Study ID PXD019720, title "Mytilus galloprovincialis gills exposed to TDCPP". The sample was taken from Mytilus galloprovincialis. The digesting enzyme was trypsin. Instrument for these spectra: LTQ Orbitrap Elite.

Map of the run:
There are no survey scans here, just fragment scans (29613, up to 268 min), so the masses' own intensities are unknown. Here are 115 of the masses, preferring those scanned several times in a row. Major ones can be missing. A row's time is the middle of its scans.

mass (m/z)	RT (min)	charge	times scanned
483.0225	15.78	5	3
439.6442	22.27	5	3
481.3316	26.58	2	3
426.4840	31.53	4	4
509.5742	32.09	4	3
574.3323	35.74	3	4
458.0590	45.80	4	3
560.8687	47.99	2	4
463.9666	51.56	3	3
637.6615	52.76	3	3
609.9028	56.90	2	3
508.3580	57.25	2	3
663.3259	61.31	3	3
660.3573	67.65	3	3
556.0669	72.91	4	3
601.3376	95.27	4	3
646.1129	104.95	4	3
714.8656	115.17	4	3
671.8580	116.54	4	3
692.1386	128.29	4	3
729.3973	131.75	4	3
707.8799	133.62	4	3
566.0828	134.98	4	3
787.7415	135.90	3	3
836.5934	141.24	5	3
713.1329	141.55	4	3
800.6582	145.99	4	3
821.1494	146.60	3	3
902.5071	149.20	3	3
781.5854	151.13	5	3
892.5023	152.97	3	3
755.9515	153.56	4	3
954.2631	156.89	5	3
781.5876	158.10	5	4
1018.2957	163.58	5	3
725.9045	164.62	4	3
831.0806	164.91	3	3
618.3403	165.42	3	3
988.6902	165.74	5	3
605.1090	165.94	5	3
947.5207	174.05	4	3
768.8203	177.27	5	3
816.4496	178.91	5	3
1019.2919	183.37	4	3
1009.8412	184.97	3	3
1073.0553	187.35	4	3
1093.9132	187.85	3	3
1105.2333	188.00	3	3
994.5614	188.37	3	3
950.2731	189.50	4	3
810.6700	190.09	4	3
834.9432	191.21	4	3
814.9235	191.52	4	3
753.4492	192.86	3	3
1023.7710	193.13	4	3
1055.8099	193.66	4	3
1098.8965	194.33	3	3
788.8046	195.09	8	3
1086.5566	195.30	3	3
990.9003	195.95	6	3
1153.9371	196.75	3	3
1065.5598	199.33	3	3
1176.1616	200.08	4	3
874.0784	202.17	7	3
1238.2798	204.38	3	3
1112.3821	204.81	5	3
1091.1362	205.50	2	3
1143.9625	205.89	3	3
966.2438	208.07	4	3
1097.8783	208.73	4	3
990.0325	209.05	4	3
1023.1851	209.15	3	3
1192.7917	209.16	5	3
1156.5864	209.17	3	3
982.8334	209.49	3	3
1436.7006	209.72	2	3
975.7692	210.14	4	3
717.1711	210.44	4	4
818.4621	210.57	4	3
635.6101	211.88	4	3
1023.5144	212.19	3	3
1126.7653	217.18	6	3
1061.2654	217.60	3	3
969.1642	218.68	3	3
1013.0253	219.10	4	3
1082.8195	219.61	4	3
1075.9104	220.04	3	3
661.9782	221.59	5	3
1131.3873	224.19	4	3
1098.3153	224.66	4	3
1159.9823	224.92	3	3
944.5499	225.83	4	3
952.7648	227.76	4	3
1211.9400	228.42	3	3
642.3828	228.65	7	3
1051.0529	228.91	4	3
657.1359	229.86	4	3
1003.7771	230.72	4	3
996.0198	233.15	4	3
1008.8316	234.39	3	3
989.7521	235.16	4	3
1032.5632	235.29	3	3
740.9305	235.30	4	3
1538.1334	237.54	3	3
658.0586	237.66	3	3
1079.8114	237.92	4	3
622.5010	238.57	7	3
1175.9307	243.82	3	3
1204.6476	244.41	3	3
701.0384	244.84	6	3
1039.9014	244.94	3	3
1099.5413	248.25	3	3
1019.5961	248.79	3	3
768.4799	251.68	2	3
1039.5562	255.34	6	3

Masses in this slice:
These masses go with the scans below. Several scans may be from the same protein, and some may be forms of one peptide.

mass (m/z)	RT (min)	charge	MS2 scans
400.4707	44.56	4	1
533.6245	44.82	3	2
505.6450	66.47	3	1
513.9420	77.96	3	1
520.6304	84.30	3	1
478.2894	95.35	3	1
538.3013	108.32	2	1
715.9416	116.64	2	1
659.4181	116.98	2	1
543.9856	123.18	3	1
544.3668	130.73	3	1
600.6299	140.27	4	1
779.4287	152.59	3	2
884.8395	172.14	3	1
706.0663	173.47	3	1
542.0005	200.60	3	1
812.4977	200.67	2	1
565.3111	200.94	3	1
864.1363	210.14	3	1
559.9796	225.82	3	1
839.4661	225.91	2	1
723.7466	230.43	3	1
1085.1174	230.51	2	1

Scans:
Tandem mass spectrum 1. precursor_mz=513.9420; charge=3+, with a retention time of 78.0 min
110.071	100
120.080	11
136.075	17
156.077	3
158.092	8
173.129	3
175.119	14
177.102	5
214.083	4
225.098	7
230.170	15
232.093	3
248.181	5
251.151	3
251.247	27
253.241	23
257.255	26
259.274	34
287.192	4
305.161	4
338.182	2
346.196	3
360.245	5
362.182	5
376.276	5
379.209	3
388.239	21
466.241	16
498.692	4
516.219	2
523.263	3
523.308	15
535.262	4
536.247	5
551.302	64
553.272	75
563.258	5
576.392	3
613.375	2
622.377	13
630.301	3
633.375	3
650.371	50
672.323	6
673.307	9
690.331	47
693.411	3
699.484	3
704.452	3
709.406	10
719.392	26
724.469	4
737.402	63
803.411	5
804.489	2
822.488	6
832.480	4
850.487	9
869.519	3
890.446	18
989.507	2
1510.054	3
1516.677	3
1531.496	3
Rank 1: (+229.16)-GTYVSIHSSGFR
Confidence: 99%
Could also be: none close
Assignments: 175.119 is y1, 379.209 is y3, 466.241 is y4, 553.272 is y5, 690.331 is y6, 803.411 is y7, 890.446 is y8, 989.507 is y9, 287.192 is b1, 388.239 is b2, 551.302 is b3, 650.371 is b4, 737.402 is b5, 850.487 is b6, 158.092 is y1-17, 305.161 is y2-17, 362.182 is y3-17, 535.262 is y5-18, 536.247 is y5-17, 672.323 is y6-18, 673.307 is y6-17, 719.392 is b5-18, 832.480 is b6-18, 360.245 is a2, 523.308 is a3, 622.377 is a4, 709.406 is a5, 822.488 is a6, 214.083 is internal SSG-18, 225.098 is internal HS, 232.093 is internal SSG, 251.151 is internal IH, 338.182 is internal SIH, 110.071 is imm H, 120.080 is imm F, 136.075 is imm Y, 230.170 is whole tag

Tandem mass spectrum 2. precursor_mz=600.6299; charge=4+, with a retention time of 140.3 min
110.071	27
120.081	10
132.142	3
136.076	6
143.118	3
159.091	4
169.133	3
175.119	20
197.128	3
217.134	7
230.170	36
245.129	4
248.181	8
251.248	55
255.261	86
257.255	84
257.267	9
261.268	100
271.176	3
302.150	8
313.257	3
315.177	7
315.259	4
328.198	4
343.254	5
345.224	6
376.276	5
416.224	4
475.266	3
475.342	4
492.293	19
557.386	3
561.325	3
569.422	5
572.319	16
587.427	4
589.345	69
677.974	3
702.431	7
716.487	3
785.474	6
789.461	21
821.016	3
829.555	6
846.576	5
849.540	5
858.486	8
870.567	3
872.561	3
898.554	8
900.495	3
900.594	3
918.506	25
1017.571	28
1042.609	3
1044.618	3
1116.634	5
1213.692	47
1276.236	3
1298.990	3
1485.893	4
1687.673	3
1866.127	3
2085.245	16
Rank 1: (+229.16)-K(+229.16)LEK(+229.16)PVVESLPFGLR
Confidence: 99%
Could also be: none close
Assignments: 175.119 is y1, 345.224 is y3, 492.293 is y4, 589.345 is y5, 702.431 is y6, 789.461 is y7, 918.506 is y8, 1017.571 is y9, 1116.634 is y10, 1213.692 is y11, 587.427 is b1, 829.555 is b3, 849.540 is b9^2, 271.176 is y2-17, 328.198 is y3-17, 475.266 is y4-17, 572.319 is y5-17, 900.495 is y8-18, 302.150 is internal PFG, 120.081 is imm F, 230.170 is whole tag

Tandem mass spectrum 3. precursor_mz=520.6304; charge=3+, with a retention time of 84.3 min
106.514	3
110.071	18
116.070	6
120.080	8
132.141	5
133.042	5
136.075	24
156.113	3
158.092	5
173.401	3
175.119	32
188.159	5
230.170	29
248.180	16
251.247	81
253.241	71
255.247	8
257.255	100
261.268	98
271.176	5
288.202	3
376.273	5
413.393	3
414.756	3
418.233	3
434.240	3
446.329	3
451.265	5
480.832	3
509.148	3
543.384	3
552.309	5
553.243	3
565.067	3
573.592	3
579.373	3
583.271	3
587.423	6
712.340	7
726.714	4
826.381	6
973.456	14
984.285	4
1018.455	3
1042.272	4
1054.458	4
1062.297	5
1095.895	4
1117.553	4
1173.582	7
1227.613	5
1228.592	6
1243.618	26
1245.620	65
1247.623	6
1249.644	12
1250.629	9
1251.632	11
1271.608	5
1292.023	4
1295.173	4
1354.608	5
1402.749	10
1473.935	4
Rank 1: (+229.16)-K(+229.16)FNC(+57.02)TYLR
Confidence: 99%
Could also be: none close
Assignments: 175.119 is y1, 288.202 is y2, 451.265 is y3, 552.309 is y4, 712.340 is y5, 826.381 is y6, 973.456 is y7, 587.423 is b1, 158.092 is y1-17, 271.176 is y2-17, 434.240 is y3-17, 120.080 is imm F, 133.042 is imm C(cam), 136.075 is imm Y, 230.170 is whole tag

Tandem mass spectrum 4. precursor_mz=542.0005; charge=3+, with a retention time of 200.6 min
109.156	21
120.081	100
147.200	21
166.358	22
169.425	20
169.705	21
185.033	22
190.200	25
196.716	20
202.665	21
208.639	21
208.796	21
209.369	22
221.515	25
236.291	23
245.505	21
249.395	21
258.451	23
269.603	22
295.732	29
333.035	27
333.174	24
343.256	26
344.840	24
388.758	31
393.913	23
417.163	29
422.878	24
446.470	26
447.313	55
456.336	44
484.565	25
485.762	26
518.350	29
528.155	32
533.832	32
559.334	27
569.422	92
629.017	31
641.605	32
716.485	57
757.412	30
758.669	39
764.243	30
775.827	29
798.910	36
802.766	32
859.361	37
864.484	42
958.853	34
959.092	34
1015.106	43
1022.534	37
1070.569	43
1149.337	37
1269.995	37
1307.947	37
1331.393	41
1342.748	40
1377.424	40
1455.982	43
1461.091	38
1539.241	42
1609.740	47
Rank 1: (+229.16)-LILFFENAAK(+229.16)
Confidence: 99%
Could also be: none close
Assignments: 447.313 is y2, 518.350 is y3, 343.256 is b1, 456.336 is b2, 569.422 is b3, 716.485 is b4, 120.081 is imm F

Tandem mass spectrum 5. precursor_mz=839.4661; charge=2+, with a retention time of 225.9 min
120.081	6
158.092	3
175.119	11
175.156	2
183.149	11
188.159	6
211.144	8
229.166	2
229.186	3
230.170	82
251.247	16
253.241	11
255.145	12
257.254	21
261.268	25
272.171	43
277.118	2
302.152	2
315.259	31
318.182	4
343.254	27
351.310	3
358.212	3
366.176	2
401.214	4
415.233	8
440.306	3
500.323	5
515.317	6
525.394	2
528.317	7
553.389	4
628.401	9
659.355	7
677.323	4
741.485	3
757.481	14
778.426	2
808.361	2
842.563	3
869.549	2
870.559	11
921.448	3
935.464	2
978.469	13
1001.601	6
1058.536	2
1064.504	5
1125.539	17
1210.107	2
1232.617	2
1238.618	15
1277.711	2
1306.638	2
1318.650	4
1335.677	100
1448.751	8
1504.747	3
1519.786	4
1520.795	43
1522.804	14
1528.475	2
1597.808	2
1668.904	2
Rank 1: (+229.16)-LPLFGLMFEEPR
Confidence: 99%
Could also be: none close
Assignments: 175.119 is y1, 272.171 is y2, 401.214 is y3, 677.323 is y5, 808.361 is y6, 921.448 is y7, 978.469 is y8, 1125.539 is y9, 1238.618 is y10, 1335.677 is y11, 343.254 is b1, 440.306 is b2, 553.389 is b3, 757.481 is b5, 870.559 is b6, 1001.601 is b7, 1277.711 is b9, 158.092 is y1-17, 255.145 is y2-17, 1318.650 is y11-17, 315.259 is a1, 525.394 is a3, 842.563 is a6, 183.149 is internal PL-28, 211.144 is internal PL, 277.118 is internal FE, 302.152 is internal GLM, 318.182 is internal LFG, 358.212 is internal PLF, 415.233 is internal PLFG, 528.317 is internal PLFGL, 659.355 is internal PLFGLM, 120.081 is imm F, 230.170 is whole tag

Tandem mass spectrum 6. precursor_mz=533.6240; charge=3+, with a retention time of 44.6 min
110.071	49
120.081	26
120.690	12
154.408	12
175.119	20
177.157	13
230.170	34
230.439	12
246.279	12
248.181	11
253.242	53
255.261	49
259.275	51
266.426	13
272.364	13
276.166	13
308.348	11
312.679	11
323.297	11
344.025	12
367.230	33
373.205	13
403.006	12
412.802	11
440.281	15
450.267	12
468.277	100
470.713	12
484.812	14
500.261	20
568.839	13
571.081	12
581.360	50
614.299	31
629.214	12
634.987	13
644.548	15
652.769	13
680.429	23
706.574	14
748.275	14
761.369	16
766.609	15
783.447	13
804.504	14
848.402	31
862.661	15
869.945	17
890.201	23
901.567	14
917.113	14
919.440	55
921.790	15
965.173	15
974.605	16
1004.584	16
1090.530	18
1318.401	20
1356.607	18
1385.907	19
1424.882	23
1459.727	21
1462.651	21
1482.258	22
Rank 1: (+229.16)-HTIVASFNHSTR
Confidence: 99%
Could also be: none close
Assignments: 175.119 is y1, 276.166 is y2, 500.261 is y4, 614.299 is y5, 761.369 is y6, 848.402 is y7, 919.440 is y8, 367.230 is b1, 468.277 is b2, 581.360 is b3, 680.429 is b4, 450.267 is b2-18, 440.281 is a2, 110.071 is imm H, 120.081 is imm F, 230.170 is whole tag

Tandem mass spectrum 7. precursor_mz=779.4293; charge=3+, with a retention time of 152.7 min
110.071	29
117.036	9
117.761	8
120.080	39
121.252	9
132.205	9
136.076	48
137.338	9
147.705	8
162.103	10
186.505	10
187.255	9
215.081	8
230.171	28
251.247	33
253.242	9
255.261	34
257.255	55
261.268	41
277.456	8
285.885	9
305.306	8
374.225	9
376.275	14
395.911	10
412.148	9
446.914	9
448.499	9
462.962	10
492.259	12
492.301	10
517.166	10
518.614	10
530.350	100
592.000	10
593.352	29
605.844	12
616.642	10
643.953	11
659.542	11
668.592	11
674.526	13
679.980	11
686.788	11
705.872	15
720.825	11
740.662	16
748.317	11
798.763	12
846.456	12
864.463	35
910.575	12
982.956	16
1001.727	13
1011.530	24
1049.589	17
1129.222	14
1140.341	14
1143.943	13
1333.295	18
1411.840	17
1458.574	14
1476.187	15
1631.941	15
Rank 1: (+229.16)-VYTPSSFYIPN(+0.98)GLHPGK(+229.16)
Confidence: 40%
Could also be: another sequence or form 60%
Assignments: 376.275 is y1, 530.350 is y3, 1049.589 is y8, 492.301 is b2, 593.352 is b3, 864.463 is b6, 1011.530 is b7, 846.456 is b6-18, 110.071 is imm H, 120.080 is imm F, 136.076 is imm Y, 230.171 is whole tag

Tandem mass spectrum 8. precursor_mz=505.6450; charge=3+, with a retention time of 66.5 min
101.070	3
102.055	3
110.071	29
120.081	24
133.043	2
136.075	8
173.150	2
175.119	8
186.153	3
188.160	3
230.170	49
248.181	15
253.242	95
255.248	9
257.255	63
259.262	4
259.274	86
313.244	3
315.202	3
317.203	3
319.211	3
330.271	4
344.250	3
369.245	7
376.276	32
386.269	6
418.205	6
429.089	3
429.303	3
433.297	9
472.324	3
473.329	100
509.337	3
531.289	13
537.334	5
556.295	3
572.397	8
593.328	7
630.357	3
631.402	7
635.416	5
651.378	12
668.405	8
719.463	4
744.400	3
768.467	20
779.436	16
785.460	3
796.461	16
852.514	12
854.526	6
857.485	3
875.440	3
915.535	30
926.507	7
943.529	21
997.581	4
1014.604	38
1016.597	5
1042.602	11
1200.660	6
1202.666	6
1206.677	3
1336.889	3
Rank 1: (+229.16)-RPANQFVPK(+229.16)
Confidence: 99%
Could also be: none close
Assignments: 376.276 is y1, 473.329 is y2, 572.397 is y3, 719.463 is y4, 386.269 is b1, 668.405 is b4, 796.461 is b5, 943.529 is b6, 1042.602 is b7, 537.334 is b3-17, 651.378 is b4-17, 779.436 is b5-17, 926.507 is b6-17, 768.467 is a5, 915.535 is a6, 1014.604 is a7, 101.070 is imm Q, 120.081 is imm F, 230.170 is whole tag

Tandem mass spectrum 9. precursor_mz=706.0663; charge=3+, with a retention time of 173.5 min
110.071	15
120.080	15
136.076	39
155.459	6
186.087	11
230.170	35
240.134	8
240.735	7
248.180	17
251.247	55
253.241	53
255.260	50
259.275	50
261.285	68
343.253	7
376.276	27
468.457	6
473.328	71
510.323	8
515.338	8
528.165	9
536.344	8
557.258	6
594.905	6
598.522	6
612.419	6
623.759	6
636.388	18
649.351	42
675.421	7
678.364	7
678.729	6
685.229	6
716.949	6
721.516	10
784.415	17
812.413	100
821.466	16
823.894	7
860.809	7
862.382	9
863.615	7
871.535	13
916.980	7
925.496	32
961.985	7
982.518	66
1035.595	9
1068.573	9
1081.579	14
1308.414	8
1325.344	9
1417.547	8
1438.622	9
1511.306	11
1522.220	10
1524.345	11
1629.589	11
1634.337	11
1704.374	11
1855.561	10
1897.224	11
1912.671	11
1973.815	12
Rank 1: (+229.16)-GTGFGYLGVTLGQYPK(+229.16)
Confidence: 99%
Could also be: none close
Assignments: 376.276 is y1, 473.328 is y2, 636.388 is y3, 821.466 is y5, 1035.595 is y7, 649.351 is b5, 812.413 is b6, 925.496 is b7, 982.518 is b8, 1081.579 is b9, 784.415 is a6, 120.080 is imm F, 136.076 is imm Y, 230.170 is whole tag

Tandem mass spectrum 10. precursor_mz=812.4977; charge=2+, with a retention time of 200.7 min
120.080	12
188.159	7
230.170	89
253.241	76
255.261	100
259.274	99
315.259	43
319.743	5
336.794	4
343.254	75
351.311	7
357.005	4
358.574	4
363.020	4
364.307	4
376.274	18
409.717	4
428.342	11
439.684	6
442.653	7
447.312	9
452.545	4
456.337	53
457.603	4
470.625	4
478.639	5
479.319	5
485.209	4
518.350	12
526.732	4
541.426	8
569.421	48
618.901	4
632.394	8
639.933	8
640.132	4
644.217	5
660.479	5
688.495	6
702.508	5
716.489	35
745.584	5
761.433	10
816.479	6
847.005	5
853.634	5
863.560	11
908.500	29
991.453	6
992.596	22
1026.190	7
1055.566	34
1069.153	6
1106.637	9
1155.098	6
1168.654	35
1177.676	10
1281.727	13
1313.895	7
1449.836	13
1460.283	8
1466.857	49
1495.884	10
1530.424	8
The same neutral mass as scan 4, in a different charge state and at about the same time. The peaks in common include scan 4's b1, b2, b3, b4, y2 and y3.
Rank 1: (+229.16)-LILFFENAAK(+229.16)
Confidence: 99%
Could also be: none close
Assignments: 376.274 is y1, 447.312 is y2, 518.350 is y3, 632.394 is y4, 761.433 is y5, 908.500 is y6, 1055.566 is y7, 1168.654 is y8, 1281.727 is y9, 343.254 is b1, 456.337 is b2, 569.421 is b3, 716.489 is b4, 863.560 is b5, 992.596 is b6, 1106.637 is b7, 1177.676 is b8, 315.259 is a1, 428.342 is a2, 541.426 is a3, 688.495 is a4, 120.080 is imm F, 230.170 is whole tag

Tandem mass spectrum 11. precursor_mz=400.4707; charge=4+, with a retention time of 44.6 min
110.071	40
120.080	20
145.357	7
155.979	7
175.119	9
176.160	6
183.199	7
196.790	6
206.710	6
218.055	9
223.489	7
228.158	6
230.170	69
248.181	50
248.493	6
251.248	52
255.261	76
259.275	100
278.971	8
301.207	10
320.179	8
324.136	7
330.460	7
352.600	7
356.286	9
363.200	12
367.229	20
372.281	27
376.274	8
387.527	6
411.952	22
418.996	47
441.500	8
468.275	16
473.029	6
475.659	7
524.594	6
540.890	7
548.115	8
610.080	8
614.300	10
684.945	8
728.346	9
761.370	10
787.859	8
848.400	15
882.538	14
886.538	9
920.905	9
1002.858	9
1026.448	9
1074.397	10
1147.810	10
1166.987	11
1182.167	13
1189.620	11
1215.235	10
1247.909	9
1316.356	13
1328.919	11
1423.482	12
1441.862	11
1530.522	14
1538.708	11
Same neutral mass as scan 6, at another charge and at about the same time. The peaks in common include scan 6's b1, b2, y1, y5, y6 and y7.
Rank 1: (+229.16)-HTIVASFNHSTR
Confidence: 99%
Could also be: none close
Assignments: 175.119 is y1, 363.200 is y3, 614.300 is y5, 761.370 is y6, 848.400 is y7, 367.229 is b1, 468.275 is b2, 110.071 is imm H, 120.080 is imm F, 230.170 is whole tag

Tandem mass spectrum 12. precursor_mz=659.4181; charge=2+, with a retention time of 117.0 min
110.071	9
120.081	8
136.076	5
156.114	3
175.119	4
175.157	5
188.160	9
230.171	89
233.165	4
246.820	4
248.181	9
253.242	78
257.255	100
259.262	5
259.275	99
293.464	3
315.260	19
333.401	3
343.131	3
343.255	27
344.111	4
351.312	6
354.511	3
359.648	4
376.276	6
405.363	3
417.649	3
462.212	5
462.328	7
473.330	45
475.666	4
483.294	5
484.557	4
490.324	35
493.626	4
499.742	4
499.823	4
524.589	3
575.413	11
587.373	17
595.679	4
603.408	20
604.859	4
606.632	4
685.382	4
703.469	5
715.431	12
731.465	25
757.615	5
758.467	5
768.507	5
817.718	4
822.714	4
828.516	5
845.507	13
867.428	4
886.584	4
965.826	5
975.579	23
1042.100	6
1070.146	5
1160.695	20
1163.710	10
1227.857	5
Rank 1: (+229.16)-IFIQNPK(+229.16)
Confidence: 99%
Could also be: none close
Assignments: 376.276 is y1, 473.330 is y2, 587.373 is y3, 715.431 is y4, 828.516 is y5, 975.579 is y6, 343.255 is b1, 490.324 is b2, 603.408 is b3, 731.465 is b4, 845.507 is b5, 315.260 is a1, 462.328 is a2, 575.413 is a3, 703.469 is a4, 120.081 is imm F, 230.171 is whole tag

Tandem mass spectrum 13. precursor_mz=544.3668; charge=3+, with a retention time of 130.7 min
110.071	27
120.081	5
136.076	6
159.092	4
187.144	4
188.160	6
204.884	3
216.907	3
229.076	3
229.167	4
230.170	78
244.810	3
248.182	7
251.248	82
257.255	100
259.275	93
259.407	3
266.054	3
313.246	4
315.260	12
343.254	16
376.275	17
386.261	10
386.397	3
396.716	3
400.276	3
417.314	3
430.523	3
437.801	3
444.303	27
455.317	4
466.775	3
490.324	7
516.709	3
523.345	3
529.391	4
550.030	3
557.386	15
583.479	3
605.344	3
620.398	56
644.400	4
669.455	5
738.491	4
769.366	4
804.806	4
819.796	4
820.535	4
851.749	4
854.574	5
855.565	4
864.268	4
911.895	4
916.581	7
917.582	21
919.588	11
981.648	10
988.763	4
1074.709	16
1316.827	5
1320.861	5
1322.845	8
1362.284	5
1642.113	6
Rank 1: (+229.16)-ITIPK(+229.16)PFK(+229.16)
Confidence: 90%
Could also be: none close
Assignments: 376.275 is y1, 523.345 is y2, 620.398 is y3, 1074.709 is y5, 343.254 is b1, 444.303 is b2, 557.386 is b3, 315.260 is a1, 529.391 is a3, 120.081 is imm F, 230.170 is whole tag

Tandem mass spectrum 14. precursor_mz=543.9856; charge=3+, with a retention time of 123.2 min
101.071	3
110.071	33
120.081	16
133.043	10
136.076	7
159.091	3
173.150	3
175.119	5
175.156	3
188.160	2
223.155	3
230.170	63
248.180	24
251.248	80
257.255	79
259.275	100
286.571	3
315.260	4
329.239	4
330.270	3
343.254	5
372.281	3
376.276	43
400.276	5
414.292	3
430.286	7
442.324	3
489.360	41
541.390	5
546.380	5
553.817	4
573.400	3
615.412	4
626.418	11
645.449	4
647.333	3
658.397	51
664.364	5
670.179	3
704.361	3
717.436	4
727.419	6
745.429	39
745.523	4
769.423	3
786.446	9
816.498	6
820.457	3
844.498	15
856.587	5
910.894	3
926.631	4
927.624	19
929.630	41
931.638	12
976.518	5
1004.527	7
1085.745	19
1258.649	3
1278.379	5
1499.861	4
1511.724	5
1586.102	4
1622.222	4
Rank 1: (+229.16)-LSLDSVC(+57.02)HLK(+229.16)
Confidence: 99%
Could also be: none close
Assignments: 376.276 is y1, 489.360 is y2, 626.418 is y3, 786.446 is y4, 343.254 is b1, 430.286 is b2, 658.397 is b4, 745.429 is b5, 844.498 is b6, 1004.527 is b7, 769.423 is y4-17, 727.419 is b5-18, 315.260 is a1, 717.436 is a5, 816.498 is a6, 110.071 is imm H, 133.043 is imm C(cam), 230.170 is whole tag

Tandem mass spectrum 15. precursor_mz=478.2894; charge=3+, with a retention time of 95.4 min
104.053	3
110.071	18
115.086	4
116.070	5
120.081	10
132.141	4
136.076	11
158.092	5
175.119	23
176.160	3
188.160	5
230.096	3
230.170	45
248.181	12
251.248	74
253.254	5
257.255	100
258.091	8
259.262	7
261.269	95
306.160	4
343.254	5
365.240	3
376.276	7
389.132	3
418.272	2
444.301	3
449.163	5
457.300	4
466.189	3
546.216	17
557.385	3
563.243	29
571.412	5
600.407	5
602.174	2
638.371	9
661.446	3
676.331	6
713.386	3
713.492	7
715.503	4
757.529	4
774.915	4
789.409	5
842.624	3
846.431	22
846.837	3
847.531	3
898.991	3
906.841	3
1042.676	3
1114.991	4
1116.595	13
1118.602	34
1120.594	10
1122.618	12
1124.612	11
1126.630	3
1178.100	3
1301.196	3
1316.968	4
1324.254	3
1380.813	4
Rank 1: (+229.16)-K(+229.16)GLIPC(+57.02)MR
Confidence: 99%
Could also be: none close
Assignments: 175.119 is y1, 306.160 is y2, 466.189 is y3, 563.243 is y4, 676.331 is y5, 789.409 is y6, 846.431 is y7, 757.529 is b3, 158.092 is y1-17, 449.163 is y3-17, 546.216 is y4-17, 104.053 is imm M, 230.170 is whole tag

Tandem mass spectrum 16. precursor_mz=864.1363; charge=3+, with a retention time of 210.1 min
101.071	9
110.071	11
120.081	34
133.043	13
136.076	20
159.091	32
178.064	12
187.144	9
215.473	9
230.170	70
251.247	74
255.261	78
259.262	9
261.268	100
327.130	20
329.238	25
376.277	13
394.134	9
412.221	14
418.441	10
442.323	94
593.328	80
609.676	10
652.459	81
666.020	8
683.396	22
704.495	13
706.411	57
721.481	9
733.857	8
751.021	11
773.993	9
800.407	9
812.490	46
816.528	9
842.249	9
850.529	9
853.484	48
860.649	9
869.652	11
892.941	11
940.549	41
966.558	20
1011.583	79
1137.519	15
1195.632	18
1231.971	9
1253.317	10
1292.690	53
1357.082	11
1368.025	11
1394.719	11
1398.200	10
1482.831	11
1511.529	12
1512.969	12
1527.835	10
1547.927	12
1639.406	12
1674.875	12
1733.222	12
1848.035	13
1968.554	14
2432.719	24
Rank 1: (+229.16)-VIPLC(+57.02)QAWTPGGDLFIGC(+57.02)K(+229.16)
Confidence: 99%
Could also be: none close
Assignments: 376.277 is y1, 593.328 is y3, 706.411 is y4, 853.484 is y5, 966.558 is y6, 1195.632 is y9, 1292.690 is y10, 329.238 is b1, 442.323 is b2, 652.459 is b4, 812.490 is b5, 940.549 is b6, 1011.583 is b7, 327.130 is internal PGGD, 101.071 is imm Q, 120.081 is imm F, 133.043 is imm C(cam), 159.091 is imm W, 230.170 is whole tag

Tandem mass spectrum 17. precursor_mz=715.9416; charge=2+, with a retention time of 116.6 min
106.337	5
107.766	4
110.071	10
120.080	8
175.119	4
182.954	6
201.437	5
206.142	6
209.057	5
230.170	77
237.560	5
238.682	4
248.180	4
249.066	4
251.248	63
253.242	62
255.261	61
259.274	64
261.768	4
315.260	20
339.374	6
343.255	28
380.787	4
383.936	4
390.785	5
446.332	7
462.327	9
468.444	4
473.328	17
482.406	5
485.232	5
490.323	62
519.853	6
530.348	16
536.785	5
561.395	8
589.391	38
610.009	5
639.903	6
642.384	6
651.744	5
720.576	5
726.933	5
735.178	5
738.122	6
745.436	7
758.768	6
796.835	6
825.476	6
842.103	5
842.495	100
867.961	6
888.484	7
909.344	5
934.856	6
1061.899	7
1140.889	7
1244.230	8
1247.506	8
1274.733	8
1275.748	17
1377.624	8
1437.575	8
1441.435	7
Rank 1: (+229.16)-IFVPSQGPK(+229.16)
Confidence: 95%
Could also be: none close
Assignments: 473.328 is y2, 530.348 is y3, 745.436 is y5, 842.495 is y6, 343.255 is b1, 490.323 is b2, 589.391 is b3, 825.476 is y6-17, 315.260 is a1, 462.327 is a2, 561.395 is a3, 120.080 is imm F, 230.170 is whole tag

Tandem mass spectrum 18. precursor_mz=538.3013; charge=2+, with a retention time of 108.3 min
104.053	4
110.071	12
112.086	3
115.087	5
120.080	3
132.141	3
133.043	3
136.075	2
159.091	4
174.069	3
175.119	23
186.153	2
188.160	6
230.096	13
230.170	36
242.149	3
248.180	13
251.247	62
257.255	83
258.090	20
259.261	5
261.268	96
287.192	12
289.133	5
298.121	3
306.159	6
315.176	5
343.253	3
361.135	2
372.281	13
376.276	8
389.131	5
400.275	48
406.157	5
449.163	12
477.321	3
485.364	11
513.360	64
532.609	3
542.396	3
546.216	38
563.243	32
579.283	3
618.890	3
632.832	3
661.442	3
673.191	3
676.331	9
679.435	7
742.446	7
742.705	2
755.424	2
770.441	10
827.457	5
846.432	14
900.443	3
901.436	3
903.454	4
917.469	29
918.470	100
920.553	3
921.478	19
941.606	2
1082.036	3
Relative to scan 15, this peptide measures about 357.26 Da lighter. Shared peaks include that scan's y1, y2, y4 and y5. Shifted by that mass: that scan's b3 to 400.275 (b2 here).
Rank 1: (+229.16)-GLIPC(+57.02)MR
Confidence: 90%
Could also be: none close
Assignments: 175.119 is y1, 306.159 is y2, 563.243 is y4, 676.331 is y5, 287.192 is b1, 400.275 is b2, 513.360 is b3, 770.441 is b5, 289.133 is y2-17, 449.163 is y3-17, 546.216 is y4-17, 372.281 is a2, 485.364 is a3, 742.446 is a5, 389.131 is internal PC(+57.02)M, 104.053 is imm M, 112.086 is imm R-17, 133.043 is imm C(cam), 230.170 is whole tag

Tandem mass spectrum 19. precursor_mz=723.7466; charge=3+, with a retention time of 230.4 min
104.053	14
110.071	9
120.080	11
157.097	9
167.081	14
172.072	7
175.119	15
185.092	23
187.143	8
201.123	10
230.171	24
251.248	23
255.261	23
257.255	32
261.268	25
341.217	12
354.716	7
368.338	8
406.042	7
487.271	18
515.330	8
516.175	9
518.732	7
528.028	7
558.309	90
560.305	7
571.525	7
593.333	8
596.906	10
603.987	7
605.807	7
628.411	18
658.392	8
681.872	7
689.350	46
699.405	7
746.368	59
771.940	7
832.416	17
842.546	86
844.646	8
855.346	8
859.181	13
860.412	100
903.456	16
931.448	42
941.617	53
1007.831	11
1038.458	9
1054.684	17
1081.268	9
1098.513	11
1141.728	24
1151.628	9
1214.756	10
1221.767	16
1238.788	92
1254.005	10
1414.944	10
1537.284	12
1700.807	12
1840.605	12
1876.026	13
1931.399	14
Rank 1: (+229.16)-EGAAMGNAPSIVTILNLIR
Confidence: 99%
Could also be: none close
Assignments: 175.119 is y1, 515.330 is y4, 628.411 is y5, 842.546 is y7, 941.617 is y8, 1054.684 is y9, 1141.728 is y10, 1238.788 is y11, 487.271 is b3, 558.309 is b4, 689.350 is b5, 746.368 is b6, 860.412 is b7, 931.448 is b8, 1221.767 is y11-17, 1098.513 is b10-17, 832.416 is a7, 903.456 is a8, 157.097 is internal PS-28, 167.081 is internal PS-18, 172.072 is internal GN, 185.092 is internal PS, 201.123 is internal SI, 341.217 is internal ILN, 104.053 is imm M, 230.171 is whole tag

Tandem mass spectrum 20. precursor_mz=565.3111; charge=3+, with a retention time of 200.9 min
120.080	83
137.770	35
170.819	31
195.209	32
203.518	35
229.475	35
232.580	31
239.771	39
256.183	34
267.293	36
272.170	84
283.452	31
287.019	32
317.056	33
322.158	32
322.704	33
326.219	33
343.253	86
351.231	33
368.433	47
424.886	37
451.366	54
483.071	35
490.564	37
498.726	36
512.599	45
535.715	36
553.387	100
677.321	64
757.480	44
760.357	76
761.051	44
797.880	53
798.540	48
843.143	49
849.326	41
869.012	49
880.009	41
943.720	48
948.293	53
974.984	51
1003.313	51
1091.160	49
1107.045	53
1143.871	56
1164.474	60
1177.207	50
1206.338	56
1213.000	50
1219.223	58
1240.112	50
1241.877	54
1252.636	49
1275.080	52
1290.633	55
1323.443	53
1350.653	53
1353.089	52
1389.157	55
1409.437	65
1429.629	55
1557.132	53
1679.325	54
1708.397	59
Against scan 5, this peptide measures about 15.99 Da heavier. The peaks in common include scan 5's b1, b3, b5, y2 and y5.
Rank 1: (+229.16)-LPLFGLM(+15.99)FEEPR
Confidence: 90%
Could also be: none close
Assignments: 272.170 is y2, 677.321 is y5, 343.253 is b1, 553.387 is b3, 757.480 is b5, 760.357 is y6-64, 120.080 is imm F

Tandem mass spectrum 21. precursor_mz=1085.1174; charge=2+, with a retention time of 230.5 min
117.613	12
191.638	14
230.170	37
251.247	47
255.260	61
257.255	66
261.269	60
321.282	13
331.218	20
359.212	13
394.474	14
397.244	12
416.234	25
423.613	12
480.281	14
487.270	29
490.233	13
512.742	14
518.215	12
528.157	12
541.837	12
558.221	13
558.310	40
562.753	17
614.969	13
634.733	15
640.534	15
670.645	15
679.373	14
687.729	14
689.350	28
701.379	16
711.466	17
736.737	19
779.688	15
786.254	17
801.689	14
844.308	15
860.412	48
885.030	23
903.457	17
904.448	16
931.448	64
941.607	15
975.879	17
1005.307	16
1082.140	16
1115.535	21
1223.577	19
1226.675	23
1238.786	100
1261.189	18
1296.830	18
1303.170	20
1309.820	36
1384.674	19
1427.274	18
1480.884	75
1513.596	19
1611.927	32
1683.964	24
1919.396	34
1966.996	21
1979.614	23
The same neutral mass as scan 19, in a different charge state and at about the same time. Recurring here: scan 19's b3, b4, b5, b7, b8, y8 and y11.
Rank 1: (+229.16)-EGAAMGNAPSIVTILNLIR
Confidence: 99%
Could also be: none close
Assignments: 941.607 is y8, 1238.786 is y11, 1309.820 is y12, 1480.884 is y14, 1611.927 is y15, 359.212 is b1, 416.234 is b2, 487.270 is b3, 558.310 is b4, 689.350 is b5, 860.412 is b7, 931.448 is b8, 1115.535 is b10, 331.218 is a1, 903.457 is a8, 397.244 is internal PSIV, 230.170 is whole tag

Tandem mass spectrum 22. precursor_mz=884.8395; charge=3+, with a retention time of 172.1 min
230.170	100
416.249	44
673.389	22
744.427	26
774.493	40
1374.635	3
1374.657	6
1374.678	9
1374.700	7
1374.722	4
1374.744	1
Rank 1: (+229.16)-WISGAPMTVSDFK(+229.16)PLTSK(+229.16)
Confidence: 90%
Could also be: none close
Assignments: 774.493 is y5, 416.249 is b1, 673.389 is b4, 744.427 is b5, 1374.700 is b11, 230.170 is whole tag

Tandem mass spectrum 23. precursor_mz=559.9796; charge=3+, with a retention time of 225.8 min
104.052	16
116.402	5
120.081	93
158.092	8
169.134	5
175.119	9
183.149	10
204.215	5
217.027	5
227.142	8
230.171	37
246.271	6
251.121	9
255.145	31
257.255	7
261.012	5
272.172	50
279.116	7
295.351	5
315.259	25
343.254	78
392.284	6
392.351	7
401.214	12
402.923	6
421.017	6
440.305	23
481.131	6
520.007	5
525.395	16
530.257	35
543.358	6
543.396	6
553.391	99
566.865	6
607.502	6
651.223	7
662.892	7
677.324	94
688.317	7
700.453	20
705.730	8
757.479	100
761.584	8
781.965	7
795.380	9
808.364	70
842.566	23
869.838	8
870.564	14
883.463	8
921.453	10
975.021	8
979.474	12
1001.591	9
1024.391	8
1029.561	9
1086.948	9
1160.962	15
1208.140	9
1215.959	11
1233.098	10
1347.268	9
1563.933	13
The same neutral mass as scan 5, in a different charge state and at about the same time. Shared peaks include that scan's b5, b6, y1, y2, y3, y5, y6 and y7.
Rank 1: (+229.16)-LPLFGLMFEEPR
Confidence: 99%
Could also be: none close
Assignments: 175.119 is y1, 272.172 is y2, 401.214 is y3, 530.257 is y4, 677.324 is y5, 808.364 is y6, 921.453 is y7, 343.254 is b1, 440.305 is b2, 553.391 is b3, 700.453 is b4, 757.479 is b5, 870.564 is b6, 158.092 is y1-17, 255.145 is y2-17, 315.259 is a1, 525.395 is a3, 842.566 is a6, 251.121 is internal MF-28, 279.116 is internal MF, 104.052 is imm M, 120.081 is imm F, 230.171 is whole tag

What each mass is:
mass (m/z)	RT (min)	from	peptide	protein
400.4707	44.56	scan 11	(+229.16)-HTIVASFNHSTR	EF-hand domain-containing protein (A0A8B6GHU1)
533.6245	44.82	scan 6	(+229.16)-HTIVASFNHSTR	EF-hand domain-containing protein (A0A8B6GHU1)
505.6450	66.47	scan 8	(+229.16)-RPANQFVPK(+229.16)	Casein kinase II subunit beta (A0A8B6CCL6)
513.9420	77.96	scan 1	(+229.16)-GTYVSIHSSGFR	RNA helicase (A0A8B6HFM6)
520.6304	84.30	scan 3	(+229.16)-K(+229.16)FNC(+57.02)TYLR	EF-hand domain-containing protein (A0A8B6GHU1)
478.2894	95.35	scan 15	(+229.16)-K(+229.16)GLIPC(+57.02)MR	EF-hand domain-containing protein (A0A8B6GHU1)
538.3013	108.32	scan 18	(+229.16)-GLIPC(+57.02)MR	EF-hand domain-containing protein (A0A8B6GHU1)
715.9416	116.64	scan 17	(+229.16)-IFVPSQGPK(+229.16)	Cilia-and flagella-associated protein 96 (A0A8B6CAJ7)
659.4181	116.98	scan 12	(+229.16)-IFIQNPK(+229.16)	Myosin I (A0A8B6BF42)
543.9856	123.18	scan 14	(+229.16)-LSLDSVC(+57.02)HLK(+229.16)	Galectin domain-containing protein (A0A8B6H8S0)
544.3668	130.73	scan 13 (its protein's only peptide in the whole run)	(+229.16)-ITIPK(+229.16)PFK(+229.16)	Protein FAM161A (A0A8B6CW84) (rests on one peptide)
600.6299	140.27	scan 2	(+229.16)-K(+229.16)LEK(+229.16)PVVESLPFGLR	Galectin domain-containing protein (A0A8B6H8S0)
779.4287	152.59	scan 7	(+229.16)-VYTPSSFYIPN(+0.98)GLHPGK(+229.16) (only a guess)	Galectin domain-containing protein (A0A8B6H8S0), if the peptide is right
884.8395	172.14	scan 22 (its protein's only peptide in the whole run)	(+229.16)-WISGAPMTVSDFK(+229.16)PLTSK(+229.16)	C-type lectin domain-containing protein (A0A8B6E331) (rests on one peptide)
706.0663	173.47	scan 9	(+229.16)-GTGFGYLGVTLGQYPK(+229.16)	Cilia-and flagella-associated protein 96 (A0A8B6CAJ7)
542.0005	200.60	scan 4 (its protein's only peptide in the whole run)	(+229.16)-LILFFENAAK(+229.16)	Allograft inflammatory factor-1 (A0A0C5PIV4) (rests on one peptide)
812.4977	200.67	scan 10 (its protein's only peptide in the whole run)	(+229.16)-LILFFENAAK(+229.16)	Allograft inflammatory factor-1 (A0A0C5PIV4) (rests on one peptide)
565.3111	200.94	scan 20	(+229.16)-LPLFGLM(+15.99)FEEPR	EF-hand domain-containing protein (A0A8B6GHU1)
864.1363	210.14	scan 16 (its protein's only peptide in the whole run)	(+229.16)-VIPLC(+57.02)QAWTPGGDLFIGC(+57.02)K(+229.16)	Cilia- and flagella-associated protein 43 (A0A8B6DYY6) (rests on one peptide)
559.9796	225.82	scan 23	(+229.16)-LPLFGLMFEEPR	EF-hand domain-containing protein (A0A8B6GHU1)
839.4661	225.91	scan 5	(+229.16)-LPLFGLMFEEPR	EF-hand domain-containing protein (A0A8B6GHU1)
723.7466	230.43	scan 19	(+229.16)-EGAAMGNAPSIVTILNLIR	EF-hand domain-containing protein (A0A8B6GHU1)
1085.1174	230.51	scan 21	(+229.16)-EGAAMGNAPSIVTILNLIR	EF-hand domain-containing protein (A0A8B6GHU1)

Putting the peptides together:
- Scans 2 and 14: 2 peptides of Galectin domain-containing protein (MGAL_10B059575, A0A8B6H8S0). These scans cover residues 420-434 and 534-543 of its 556 residues. Scan 7 may belong here too.
- Scans 3, 5, 6, 11, 15, 18, 19, 20, 21 and 23: 6 peptides of EF-hand domain-containing protein (MGAL_10B074860, A0A8B6GHU1). These scans cover residues 73-84, 208-219, 280-298, 307-314 and 544-551 of its 558 residues.
- Scans 9 and 17: 2 peptides of Cilia-and flagella-associated protein 96 (MGAL_10B061854, A0A8B6CAJ7). These scans cover residues 148-163 and 275-283 of its 311 residues.